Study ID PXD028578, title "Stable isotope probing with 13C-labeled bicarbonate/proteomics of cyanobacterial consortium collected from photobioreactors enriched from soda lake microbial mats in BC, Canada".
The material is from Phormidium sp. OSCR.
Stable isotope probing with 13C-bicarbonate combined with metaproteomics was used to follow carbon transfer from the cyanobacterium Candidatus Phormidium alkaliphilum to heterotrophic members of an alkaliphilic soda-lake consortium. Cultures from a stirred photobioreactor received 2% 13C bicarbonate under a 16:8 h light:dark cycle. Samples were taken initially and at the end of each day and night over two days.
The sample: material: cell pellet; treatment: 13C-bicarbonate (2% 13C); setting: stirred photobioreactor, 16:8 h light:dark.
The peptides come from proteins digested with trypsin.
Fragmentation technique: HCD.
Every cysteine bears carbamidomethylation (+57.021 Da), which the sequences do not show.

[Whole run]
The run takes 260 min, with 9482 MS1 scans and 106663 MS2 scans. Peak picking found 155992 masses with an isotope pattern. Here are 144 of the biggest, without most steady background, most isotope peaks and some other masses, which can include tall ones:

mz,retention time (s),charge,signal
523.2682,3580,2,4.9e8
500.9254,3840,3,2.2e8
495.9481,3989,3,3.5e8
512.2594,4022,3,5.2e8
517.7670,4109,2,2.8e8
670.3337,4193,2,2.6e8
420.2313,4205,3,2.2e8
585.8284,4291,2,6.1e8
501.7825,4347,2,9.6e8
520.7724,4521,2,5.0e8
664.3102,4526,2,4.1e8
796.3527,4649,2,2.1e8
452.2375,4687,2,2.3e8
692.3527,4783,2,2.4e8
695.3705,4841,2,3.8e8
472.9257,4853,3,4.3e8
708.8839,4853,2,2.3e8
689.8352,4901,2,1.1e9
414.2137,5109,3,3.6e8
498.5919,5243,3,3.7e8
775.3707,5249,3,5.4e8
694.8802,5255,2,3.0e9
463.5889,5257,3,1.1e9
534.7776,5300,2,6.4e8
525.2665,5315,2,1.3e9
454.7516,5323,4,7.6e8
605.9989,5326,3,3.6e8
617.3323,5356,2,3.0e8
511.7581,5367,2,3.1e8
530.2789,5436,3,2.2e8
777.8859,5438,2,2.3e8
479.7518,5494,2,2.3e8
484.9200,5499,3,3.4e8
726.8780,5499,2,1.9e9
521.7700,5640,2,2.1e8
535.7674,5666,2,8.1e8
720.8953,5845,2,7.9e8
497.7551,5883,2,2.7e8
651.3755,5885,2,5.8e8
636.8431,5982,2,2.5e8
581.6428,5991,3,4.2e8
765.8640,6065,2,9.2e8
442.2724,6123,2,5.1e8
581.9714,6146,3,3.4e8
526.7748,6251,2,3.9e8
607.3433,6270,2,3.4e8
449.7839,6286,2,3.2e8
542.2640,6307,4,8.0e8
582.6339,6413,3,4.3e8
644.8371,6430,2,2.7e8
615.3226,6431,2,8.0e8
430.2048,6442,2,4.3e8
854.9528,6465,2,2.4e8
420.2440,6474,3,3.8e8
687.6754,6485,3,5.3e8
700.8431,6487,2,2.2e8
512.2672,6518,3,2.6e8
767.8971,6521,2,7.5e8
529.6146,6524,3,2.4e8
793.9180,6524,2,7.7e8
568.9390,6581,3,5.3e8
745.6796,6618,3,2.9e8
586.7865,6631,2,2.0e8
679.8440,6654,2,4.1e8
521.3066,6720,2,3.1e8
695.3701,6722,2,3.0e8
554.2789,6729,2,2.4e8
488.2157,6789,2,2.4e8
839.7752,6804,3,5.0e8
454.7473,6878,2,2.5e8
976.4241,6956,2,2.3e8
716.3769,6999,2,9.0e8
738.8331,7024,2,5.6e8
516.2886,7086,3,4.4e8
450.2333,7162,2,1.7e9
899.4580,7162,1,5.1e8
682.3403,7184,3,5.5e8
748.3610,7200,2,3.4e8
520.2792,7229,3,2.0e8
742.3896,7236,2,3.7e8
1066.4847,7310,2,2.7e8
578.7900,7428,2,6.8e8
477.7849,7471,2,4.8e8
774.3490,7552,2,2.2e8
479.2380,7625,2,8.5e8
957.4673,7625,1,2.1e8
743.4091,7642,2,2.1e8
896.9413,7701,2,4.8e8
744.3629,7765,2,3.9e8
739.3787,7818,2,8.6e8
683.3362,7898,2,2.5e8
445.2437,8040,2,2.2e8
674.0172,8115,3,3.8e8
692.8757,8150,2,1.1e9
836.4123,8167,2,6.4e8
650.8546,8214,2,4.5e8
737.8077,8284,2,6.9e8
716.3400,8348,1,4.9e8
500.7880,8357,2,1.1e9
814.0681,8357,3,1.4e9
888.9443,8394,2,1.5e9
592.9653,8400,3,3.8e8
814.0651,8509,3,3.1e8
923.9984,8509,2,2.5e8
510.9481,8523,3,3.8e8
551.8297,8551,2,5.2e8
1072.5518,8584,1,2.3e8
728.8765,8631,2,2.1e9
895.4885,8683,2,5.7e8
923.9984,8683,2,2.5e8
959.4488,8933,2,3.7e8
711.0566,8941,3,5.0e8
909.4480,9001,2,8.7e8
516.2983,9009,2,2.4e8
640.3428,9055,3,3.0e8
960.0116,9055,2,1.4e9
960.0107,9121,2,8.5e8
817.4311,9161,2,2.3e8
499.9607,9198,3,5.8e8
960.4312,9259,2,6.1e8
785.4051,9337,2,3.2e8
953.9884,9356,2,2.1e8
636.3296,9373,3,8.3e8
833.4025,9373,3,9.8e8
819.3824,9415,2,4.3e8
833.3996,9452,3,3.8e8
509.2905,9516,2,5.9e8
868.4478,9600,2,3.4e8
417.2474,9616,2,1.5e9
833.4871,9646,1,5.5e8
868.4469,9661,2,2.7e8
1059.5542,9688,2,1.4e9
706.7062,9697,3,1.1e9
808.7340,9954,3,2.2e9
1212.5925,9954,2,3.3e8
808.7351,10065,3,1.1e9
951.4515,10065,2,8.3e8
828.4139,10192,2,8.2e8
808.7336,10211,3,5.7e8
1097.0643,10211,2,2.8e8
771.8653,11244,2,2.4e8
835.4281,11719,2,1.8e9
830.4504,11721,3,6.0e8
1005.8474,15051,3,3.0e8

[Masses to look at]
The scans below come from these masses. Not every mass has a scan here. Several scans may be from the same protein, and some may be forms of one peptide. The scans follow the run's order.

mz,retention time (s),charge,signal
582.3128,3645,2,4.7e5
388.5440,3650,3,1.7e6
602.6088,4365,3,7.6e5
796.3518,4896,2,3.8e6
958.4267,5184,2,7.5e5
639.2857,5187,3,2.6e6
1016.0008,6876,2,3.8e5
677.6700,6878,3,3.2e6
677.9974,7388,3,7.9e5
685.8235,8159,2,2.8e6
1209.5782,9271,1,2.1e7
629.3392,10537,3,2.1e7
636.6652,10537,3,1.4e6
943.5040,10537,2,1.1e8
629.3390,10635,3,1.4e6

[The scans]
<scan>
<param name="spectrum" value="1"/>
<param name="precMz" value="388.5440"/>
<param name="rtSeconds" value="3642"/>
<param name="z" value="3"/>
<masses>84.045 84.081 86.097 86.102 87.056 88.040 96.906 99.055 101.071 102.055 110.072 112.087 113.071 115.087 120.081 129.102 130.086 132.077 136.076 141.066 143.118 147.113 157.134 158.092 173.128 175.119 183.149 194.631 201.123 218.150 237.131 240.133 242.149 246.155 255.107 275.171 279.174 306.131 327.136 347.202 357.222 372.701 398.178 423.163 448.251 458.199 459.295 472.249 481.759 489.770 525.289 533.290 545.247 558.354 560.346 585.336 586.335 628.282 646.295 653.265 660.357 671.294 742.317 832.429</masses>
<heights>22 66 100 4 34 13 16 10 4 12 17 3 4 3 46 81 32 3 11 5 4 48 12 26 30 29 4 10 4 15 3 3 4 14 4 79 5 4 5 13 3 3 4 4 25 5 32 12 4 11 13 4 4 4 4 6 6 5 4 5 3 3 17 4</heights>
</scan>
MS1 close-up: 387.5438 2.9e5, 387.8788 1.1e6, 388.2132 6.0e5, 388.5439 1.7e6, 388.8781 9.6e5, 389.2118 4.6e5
Assignments: {"y1 +K": 147.11, "y2 +A": 218.15, "y3 +G": 275.17, "y4^2+ +I": 194.63, "y5 +A": 459.30, "y6 +T": 560.35, "y9^2+ +DRF": 489.77, "y10^2+ +A": 525.29, "y1-H2O": 129.10, "y1-NH3": 130.09, "y2-NH3": 201.12, "a1": 87.06, "a2": 158.09, "internal AIG": 242.15, "immonium K-NH3": 84.08, "immonium L/I": 86.10, "immonium D": 88.04, "immonium R-NH3": 112.09, "immonium F": 120.08}
Best match: NADRFTAIGAK
Conf.: 99%

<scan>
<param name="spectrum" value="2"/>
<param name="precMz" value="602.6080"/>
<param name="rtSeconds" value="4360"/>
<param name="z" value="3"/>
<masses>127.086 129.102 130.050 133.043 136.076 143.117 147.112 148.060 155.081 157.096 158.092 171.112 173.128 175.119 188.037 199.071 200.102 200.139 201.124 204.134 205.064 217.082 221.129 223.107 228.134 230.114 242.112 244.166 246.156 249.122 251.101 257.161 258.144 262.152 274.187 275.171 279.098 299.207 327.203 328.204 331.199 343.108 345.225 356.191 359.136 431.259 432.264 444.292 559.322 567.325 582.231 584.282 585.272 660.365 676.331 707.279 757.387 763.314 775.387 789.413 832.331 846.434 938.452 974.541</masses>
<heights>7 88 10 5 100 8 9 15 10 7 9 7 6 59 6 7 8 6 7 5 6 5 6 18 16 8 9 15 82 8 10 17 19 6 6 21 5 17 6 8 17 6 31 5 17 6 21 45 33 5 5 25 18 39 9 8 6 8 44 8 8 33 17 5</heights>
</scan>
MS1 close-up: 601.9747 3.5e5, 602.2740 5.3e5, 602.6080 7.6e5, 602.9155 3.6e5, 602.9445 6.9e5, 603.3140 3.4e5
Assignments: {"y1 +R": 175.12, "y2 +V": 274.19, "y3 +A": 345.23, "y4 +V": 444.29, "y5 +D": 559.32, "y6 +T": 660.37, "y7 +D": 775.39, "y8 +Y": 938.45, "b2 +QA": 200.10, "y1-NH3": 158.09, "y2-NH3": 257.16, "y7-H2O": 757.39, "b3-NH3": 343.11, "b6-NH3": 763.31, "internal VA-CO": 143.12, "internal VA": 171.11, "internal DT-H2O": 199.07, "internal DT": 217.08, "internal YS-CO": 223.11, "internal YS": 251.10, "internal KE": 258.14, "internal YD": 279.10, "immonium C(cam)": 133.04, "immonium Y": 136.08}
Best match: QACKEYSYDTDVAVR with an M+1 precursor
Conf.: 80%
Also possible: Q(+0.98)ACKEYSYDTDVAVR - 5%

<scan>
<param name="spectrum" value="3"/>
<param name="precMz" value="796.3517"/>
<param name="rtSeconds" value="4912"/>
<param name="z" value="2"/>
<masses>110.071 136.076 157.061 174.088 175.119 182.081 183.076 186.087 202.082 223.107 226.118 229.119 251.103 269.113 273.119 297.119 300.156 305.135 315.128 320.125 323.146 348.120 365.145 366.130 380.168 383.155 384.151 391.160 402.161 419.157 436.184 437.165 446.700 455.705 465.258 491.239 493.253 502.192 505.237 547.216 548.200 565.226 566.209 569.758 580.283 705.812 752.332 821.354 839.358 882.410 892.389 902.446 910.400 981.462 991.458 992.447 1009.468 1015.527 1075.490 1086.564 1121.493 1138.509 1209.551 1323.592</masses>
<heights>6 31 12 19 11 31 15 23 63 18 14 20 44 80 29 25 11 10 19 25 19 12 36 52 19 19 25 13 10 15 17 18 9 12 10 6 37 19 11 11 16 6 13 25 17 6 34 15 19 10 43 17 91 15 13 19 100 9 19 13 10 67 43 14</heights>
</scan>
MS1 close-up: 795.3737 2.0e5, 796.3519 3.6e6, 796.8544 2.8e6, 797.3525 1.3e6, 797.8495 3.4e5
Assignments: {"y1 +Y": 182.08, "y2 +S": 269.11, "y3 +N": 383.16, "b2 +AN": 186.09, "b3 +H": 323.15, "b4 +G": 380.17, "b5 +L": 493.25, "b6 +S": 580.28, "b8 +GD": 752.33, "b9 +S": 839.36, "b10 +A": 910.40, "b10^2+": 455.71, "b11 +V": 1009.47, "b11^2+": 505.24, "b12 +E": 1138.51, "b12^2+": 569.76, "b13 +A": 1209.55, "b14 +N": 1323.59, "b15^2+ +S": 705.81, "y2-H2O": 251.10, "y3-H2O": 365.15, "y3-NH3": 366.13, "y4-H2O": 436.18, "y4-NH3": 437.17, "y5-H2O": 565.23, "y5-NH3": 566.21, "b3-H2O": 305.14, "b9-H2O": 821.35, "b10-H2O": 892.39, "b10-H2O^2+": 446.70, "b11-H2O": 991.46, "b11-NH3": 992.45, "b12-NH3": 1121.49, "a5": 465.26, "a10": 882.41, "internal NS-CO": 174.09, "internal NS": 202.08, "internal VE": 229.12, "internal ANS": 273.12, "internal EAN-H2O": 297.12, "internal AVE": 300.16, "internal EAN": 315.13, "internal EANS": 402.16, "immonium H": 110.07, "immonium Y": 136.08}
Best match: ANHGLSGDSAVEANSY
Conf.: 99%

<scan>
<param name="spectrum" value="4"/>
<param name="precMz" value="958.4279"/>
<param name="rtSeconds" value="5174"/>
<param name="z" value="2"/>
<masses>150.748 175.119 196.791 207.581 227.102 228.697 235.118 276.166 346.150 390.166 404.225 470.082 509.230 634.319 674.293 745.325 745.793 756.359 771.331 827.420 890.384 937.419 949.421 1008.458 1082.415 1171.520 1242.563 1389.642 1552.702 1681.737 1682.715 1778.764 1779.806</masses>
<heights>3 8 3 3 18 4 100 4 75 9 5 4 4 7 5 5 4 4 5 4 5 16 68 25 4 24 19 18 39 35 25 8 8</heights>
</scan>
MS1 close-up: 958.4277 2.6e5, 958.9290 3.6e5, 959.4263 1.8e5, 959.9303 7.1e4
Assignments: {"y1 +R": 175.12, "y2 +T": 276.17, "y3 +Q": 404.23, "y5 +TE": 634.32, "y8 +SSE": 937.42, "y9 +A": 1008.46, "y10 +Y": 1171.52, "y11 +A": 1242.56, "y12 +F": 1389.64, "y13 +Y": 1552.70, "y14 +E": 1681.74, "y15 +P": 1778.76, "b2 +HP": 235.12, "b5 +EYF": 674.29, "b6 +A": 745.33, "b3-H2O": 346.15, "b7-H2O": 890.38, "parent-H2O^2+": 949.42, "internal PE": 227.10, "internal PEY": 390.17, "internal PEYFAY": 771.33}
Best match: HPEYFAYASSETEQTR
Conf.: 99%

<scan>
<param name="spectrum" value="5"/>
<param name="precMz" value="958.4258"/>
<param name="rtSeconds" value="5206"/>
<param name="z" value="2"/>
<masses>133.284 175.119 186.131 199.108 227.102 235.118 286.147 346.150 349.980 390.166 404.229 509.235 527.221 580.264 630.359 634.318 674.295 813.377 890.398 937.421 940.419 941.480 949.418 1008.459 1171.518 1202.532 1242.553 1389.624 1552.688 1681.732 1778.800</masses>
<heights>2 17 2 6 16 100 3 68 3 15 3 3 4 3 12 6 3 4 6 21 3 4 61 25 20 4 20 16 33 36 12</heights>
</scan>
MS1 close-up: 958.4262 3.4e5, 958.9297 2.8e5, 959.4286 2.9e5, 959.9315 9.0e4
Same precursor as scan 4. Shared peaks include scan 4's y8, y9, y10, y11, y12, y13, y14 and y15.
Assignments: {"y1 +R": 175.12, "y3 +QT": 404.23, "y5 +TE": 634.32, "y8 +SSE": 937.42, "y9 +A": 1008.46, "y10 +Y": 1171.52, "y11 +A": 1242.55, "y12 +F": 1389.62, "y13 +Y": 1552.69, "y14 +E": 1681.73, "y15 +P": 1778.80, "b2 +HP": 235.12, "b4 +EY": 527.22, "b5 +F": 674.30, "b3-H2O": 346.15, "parent-H2O^2+": 949.42, "internal PE-CO": 199.11, "internal PE": 227.10, "internal PEY": 390.17}
Best match: HPEYFAYASSETEQTR
Conf.: 99%

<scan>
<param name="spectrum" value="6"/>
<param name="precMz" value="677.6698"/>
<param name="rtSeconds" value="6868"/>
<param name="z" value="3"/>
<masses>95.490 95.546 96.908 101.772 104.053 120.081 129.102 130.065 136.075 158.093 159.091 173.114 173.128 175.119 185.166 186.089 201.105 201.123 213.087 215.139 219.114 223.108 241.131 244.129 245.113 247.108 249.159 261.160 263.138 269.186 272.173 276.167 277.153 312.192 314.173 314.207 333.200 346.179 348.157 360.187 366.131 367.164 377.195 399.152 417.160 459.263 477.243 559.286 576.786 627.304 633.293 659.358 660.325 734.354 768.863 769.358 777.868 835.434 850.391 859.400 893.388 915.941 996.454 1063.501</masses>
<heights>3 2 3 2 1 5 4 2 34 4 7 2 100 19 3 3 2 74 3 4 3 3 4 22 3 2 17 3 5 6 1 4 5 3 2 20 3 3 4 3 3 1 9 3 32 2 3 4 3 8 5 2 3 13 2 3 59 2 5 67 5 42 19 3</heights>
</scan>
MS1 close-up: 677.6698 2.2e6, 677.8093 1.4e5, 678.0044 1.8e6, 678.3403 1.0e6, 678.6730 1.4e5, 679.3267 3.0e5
Assignments: {"y1 +R": 175.12, "y2 +T": 276.17, "y9": 996.45, "y10^2+ +R": 576.79, "y11^2+ +T": 627.30, "y13^2+ +DV": 734.35, "y14^2+ +S": 777.87, "y15^2+ +Y": 859.40, "y16^2+ +L": 915.94, "b2 +SL": 201.12, "b3 +L": 314.21, "y1-NH3": 158.09, "y3-NH3": 360.19, "y14-H2O^2+": 768.86, "y14-NH3^2+": 769.36, "y15-H2O^2+": 850.39, "b4-H2O": 459.26, "a2": 173.13, "internal LY-CO": 249.16, "internal LY": 277.15, "internal YSD": 366.13, "immonium M": 104.05, "immonium Y": 136.08}
Best match: SLLYSDVTRPGGNMYTTR
Conf.: 99%

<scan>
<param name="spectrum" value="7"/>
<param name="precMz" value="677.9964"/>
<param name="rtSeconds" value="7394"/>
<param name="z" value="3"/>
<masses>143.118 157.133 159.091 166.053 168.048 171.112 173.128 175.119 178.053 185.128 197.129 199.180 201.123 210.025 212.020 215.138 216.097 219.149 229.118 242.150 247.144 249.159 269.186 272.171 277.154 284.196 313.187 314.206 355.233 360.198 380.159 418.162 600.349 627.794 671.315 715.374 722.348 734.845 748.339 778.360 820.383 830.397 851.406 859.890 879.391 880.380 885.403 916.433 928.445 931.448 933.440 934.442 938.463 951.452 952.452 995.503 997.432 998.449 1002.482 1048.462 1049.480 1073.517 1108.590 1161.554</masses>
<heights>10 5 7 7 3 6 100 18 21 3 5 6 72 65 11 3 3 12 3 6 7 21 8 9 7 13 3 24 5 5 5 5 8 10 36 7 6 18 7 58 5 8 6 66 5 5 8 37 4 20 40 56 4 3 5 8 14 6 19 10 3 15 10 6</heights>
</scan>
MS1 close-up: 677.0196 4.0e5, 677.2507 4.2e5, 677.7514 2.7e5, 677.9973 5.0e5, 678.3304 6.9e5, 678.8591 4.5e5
Against scan 6, the neutral mass is about 0.98 Da heavier. The peaks in common include that scan's b2, b3 and y1. Moved by the same mass, divided by the ion's charge: scan 6's y9 to 997.43, y11^2+ to 627.79, y13^2+ to 734.85, y14^2+ to 778.36, y15^2+ to 859.89.
Assignments: {"y1 +R": 175.12, "y5": 671.32, "y9": 997.43, "y11^2+ +TR": 627.79, "y13^2+ +DV": 734.85, "y14^2+ +S": 778.36, "y15^2+ +Y": 859.89, "y16^2+ +L": 916.43, "b2 +SL": 201.12, "b3 +L": 314.21, "a2": 173.13, "internal LY-CO": 249.16, "internal LY": 277.15}
Best match: SLLYSDVTRPGGN(+0.98)MYTTR
Conf.: 90%

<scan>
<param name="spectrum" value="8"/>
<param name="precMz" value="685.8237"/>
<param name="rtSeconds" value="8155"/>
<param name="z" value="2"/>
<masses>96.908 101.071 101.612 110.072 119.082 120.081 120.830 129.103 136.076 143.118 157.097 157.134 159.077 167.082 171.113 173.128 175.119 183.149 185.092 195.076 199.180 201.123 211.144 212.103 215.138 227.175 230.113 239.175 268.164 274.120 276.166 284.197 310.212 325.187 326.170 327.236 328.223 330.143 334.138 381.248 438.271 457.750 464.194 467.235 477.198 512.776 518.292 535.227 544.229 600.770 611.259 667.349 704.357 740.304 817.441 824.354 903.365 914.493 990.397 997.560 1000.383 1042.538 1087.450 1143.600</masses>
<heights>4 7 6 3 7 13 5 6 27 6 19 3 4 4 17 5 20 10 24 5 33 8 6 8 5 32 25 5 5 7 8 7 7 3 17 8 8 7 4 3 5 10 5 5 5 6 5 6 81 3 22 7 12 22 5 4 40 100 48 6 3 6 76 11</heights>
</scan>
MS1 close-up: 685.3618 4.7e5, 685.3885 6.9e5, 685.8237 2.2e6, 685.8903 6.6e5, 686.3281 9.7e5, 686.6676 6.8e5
Assignments: {"y1 +R": 175.12, "y3 +CE": 464.19, "y4 +F": 611.26, "y5 +E": 740.30, "y6 +Y": 903.37, "y7 +S": 990.40, "y8 +P": 1087.45, "y8^2+": 544.23, "y9^2+ +L": 600.77, "b2 +LG": 171.11, "b3 +L": 284.20, "b4 +P": 381.25, "y8-H2O^2+": 535.23, "a2": 143.12, "internal PS-CO": 157.10, "internal PS-H2O": 167.08, "internal LP-CO": 183.15, "internal PS": 185.09, "internal LP": 211.14, "internal GLP": 268.16, "internal PSYE": 477.20, "immonium F": 120.08, "immonium Y": 136.08}
Best match: LGLPSYEFCER
Conf.: 99%

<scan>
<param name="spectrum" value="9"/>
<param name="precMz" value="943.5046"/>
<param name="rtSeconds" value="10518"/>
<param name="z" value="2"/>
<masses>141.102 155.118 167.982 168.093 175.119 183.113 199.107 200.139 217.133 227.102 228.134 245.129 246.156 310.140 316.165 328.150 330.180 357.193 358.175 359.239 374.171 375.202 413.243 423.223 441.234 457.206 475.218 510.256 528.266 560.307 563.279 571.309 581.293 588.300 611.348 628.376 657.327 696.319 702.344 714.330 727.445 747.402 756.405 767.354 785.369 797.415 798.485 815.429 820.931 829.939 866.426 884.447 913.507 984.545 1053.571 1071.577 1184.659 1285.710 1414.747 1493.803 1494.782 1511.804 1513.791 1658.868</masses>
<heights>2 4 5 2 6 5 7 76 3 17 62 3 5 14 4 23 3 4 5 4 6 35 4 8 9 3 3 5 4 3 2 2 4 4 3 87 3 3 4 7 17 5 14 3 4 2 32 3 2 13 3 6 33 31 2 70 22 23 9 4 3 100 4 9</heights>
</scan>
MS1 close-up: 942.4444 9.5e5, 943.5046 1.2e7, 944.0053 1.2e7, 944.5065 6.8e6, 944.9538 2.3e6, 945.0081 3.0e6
Assignments: {"y1 +R": 175.12, "y2 +A": 246.16, "y3 +I": 359.24, "y6 +PAT": 628.38, "y7 +V": 727.45, "y8 +A": 798.49, "y9 +D": 913.51, "y10 +A": 984.55, "y11 +S": 1071.58, "y12 +L": 1184.66, "y13 +T": 1285.71, "y14 +E": 1414.75, "y15 +P": 1511.80, "y15^2+": 756.41, "y16 +F": 1658.87, "y16^2+": 829.94, "b2 +NI": 228.13, "b3 +F": 375.20, "b6 +PET": 702.34, "b7 +L": 815.43, "y6-NH3": 611.35, "y11-H2O": 1053.57, "y15-H2O": 1493.80, "y15-NH3": 1494.78, "y15-H2O^2+": 747.40, "y16-H2O^2+": 820.93, "b3-H2O": 357.19, "b3-NH3": 358.18, "b7-H2O": 797.42, "b8-H2O": 884.45, "a2": 200.14, "internal PE-CO": 199.11, "internal FP-CO": 217.13, "internal PE": 227.10, "internal FP": 245.13, "internal PET-H2O": 310.14, "internal PET": 328.15, "internal FPE": 374.17, "internal PETL": 441.23, "internal FPET": 475.22, "internal PETLS": 528.27}
Best match: NIFPETLSADAVPATIAR
Conf.: 99%

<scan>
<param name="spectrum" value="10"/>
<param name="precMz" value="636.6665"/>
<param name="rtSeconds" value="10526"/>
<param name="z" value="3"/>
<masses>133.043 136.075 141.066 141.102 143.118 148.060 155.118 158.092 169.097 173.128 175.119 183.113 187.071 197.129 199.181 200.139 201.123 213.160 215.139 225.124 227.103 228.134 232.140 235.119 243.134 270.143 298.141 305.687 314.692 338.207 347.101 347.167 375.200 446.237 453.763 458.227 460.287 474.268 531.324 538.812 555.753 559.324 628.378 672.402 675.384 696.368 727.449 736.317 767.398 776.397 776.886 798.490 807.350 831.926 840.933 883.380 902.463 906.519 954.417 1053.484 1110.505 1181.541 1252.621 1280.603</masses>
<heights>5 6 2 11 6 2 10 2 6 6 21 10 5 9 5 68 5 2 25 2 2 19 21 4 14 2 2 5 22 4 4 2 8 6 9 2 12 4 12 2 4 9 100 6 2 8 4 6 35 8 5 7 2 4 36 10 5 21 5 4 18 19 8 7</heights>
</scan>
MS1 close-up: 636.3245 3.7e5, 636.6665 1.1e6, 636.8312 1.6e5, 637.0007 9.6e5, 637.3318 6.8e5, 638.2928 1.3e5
Relative to scan 9, this peptide measures about 21.98 Da heavier. Shared peaks include scan 9's b2, b3, y1, y6, y7 and y8. Moved by the same mass, divided by the ion's charge: that scan's y15^2+ to 767.40, y16^2+ to 840.93.
Assignments: {"y1 +R": 175.12, "y4 +TIA": 460.29, "y5 +A": 531.32, "y6 +P": 628.38, "y6^2+": 314.69, "y7 +V": 727.45, "y8 +A": 798.49, "y15^2+": 767.40, "y16^2+ +F": 840.93, "b2 +NI": 228.13, "b3 +F": 375.20, "b8": 902.46, "b10 +AD(+21.98)": 1110.51, "b11 +A": 1181.54, "b12 +V": 1280.60, "y1-NH3": 158.09, "y6-H2O^2+": 305.69, "y16-H2O^2+": 831.93, "a2": 200.14, "a12": 1252.62, "internal PA-CO": 141.10, "internal PA": 169.10, "internal LS-CO": 173.13, "internal LS-H2O": 183.11, "internal VP": 197.13, "internal LS": 201.12, "internal TL": 215.14, "internal PE": 227.10, "internal PAT": 270.14}
Best match: NIFPETLSADAVPATIAR plus a sodium ion in place of a proton (+21.982 Da), site not determined
Conf.: 90%

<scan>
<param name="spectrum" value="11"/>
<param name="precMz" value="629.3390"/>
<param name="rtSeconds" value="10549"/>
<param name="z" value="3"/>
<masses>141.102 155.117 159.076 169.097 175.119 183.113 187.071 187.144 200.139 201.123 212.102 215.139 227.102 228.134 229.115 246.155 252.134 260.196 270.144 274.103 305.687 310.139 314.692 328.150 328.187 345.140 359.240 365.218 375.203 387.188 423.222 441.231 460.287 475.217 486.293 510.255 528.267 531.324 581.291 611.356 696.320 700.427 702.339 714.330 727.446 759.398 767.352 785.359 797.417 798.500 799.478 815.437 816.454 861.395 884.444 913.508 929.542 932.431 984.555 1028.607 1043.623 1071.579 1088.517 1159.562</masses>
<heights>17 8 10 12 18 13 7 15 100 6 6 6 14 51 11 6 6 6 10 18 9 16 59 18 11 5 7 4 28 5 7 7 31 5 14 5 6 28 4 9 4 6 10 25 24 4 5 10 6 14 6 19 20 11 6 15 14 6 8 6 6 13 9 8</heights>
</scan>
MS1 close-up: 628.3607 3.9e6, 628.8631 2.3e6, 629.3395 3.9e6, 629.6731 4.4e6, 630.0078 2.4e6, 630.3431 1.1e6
Same neutral mass as scan 9, in a different charge state. Shared peaks include that scan's b6, y1, y2, y3, y7, y9, y10 and y11.
Assignments: {"y1 +R": 175.12, "y2 +A": 246.16, "y3 +I": 359.24, "y4 +T": 460.29, "y5 +A": 531.32, "y6^2+ +P": 314.69, "y7 +V": 727.45, "y9 +DA": 913.51, "y10 +A": 984.56, "y11 +S": 1071.58, "b2 +NI": 228.13, "b3 +F": 375.20, "b6 +PET": 702.34, "b10": 1088.52, "b11 +A": 1159.56, "y6-NH3": 611.36, "y6-H2O^2+": 305.69, "b7-H2O": 797.42, "b8-H2O": 884.44, "a2": 200.14, "internal PA-CO": 141.10, "internal SA": 159.08, "internal PA": 169.10, "internal LS-H2O": 183.11, "internal AD": 187.07, "internal TL-CO": 187.14, "internal LS": 201.12, "internal TL": 215.14, "internal PE": 227.10, "internal PAT-H2O": 252.13, "internal PAT": 270.14, "internal SAD": 274.10, "internal PET-H2O": 310.14, "internal PET": 328.15, "internal SADA": 345.14, "internal LSAD": 387.19, "internal PETL": 441.23, "internal FPET": 475.22, "internal PETLS": 528.27}
Best match: NIFPETLSADAVPATIAR
Conf.: 99%

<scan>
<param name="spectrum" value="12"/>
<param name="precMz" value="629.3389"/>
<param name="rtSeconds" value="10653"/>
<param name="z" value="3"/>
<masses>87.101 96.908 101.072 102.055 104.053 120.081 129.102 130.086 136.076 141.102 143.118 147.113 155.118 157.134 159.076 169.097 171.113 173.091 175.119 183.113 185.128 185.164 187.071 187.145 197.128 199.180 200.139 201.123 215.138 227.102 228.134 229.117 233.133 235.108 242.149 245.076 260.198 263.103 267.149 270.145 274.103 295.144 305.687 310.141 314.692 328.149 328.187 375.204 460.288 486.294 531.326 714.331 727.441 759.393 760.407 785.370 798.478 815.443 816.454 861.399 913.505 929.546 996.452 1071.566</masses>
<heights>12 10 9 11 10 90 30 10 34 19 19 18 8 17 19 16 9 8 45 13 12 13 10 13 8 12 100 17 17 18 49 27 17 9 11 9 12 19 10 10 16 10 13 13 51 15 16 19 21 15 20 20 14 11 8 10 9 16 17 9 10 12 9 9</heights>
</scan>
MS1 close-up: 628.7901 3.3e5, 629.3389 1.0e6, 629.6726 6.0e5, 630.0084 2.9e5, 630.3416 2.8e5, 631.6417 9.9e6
Same neutral mass as scan 9, at another charge, but 2 min later. Recurring here: scan 9's b2, b3, b7, y1, y7, y8, y9 and y11.
Assignments: {"y1 +R": 175.12, "y4 +TIA": 460.29, "y5 +A": 531.33, "y6^2+ +P": 314.69, "y7 +V": 727.44, "y8 +A": 798.48, "y9 +D": 913.51, "y11 +SA": 1071.57, "b2 +NI": 228.13, "b3 +F": 375.20, "b7": 815.44, "y6-H2O^2+": 305.69, "a2": 200.14, "internal PAT": 270.15, "internal SAD": 274.10, "internal PET-H2O": 310.14, "internal PET": 328.15, "immonium E": 102.06, "immonium F": 120.08}
Best match: NIFPETLSADAVPATIAR
Conf.: 99%

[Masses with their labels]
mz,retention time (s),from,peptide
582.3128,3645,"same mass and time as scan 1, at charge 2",NADRFTAIGAK
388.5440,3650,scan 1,NADRFTAIGAK
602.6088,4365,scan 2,QACKEYSYDTDVAVR with an M+1 precursor (uncertain)
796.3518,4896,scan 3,ANHGLSGDSAVEANSY
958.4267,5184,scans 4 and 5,HPEYFAYASSETEQTR
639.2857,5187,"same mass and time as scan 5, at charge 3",HPEYFAYASSETEQTR
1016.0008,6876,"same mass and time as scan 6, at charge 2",SLLYSDVTRPGGNMYTTR
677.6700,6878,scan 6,SLLYSDVTRPGGNMYTTR
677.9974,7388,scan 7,SLLYSDVTRPGGN(+0.98)MYTTR
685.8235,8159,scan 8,LGLPSYEFCER
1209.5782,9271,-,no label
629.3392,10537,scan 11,NIFPETLSADAVPATIAR
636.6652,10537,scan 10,"NIFPETLSADAVPATIAR and a sodium ion in place of a proton (+21.982 Da), position not fixed by the fragments"
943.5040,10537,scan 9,NIFPETLSADAVPATIAR
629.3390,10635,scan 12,NIFPETLSADAVPATIAR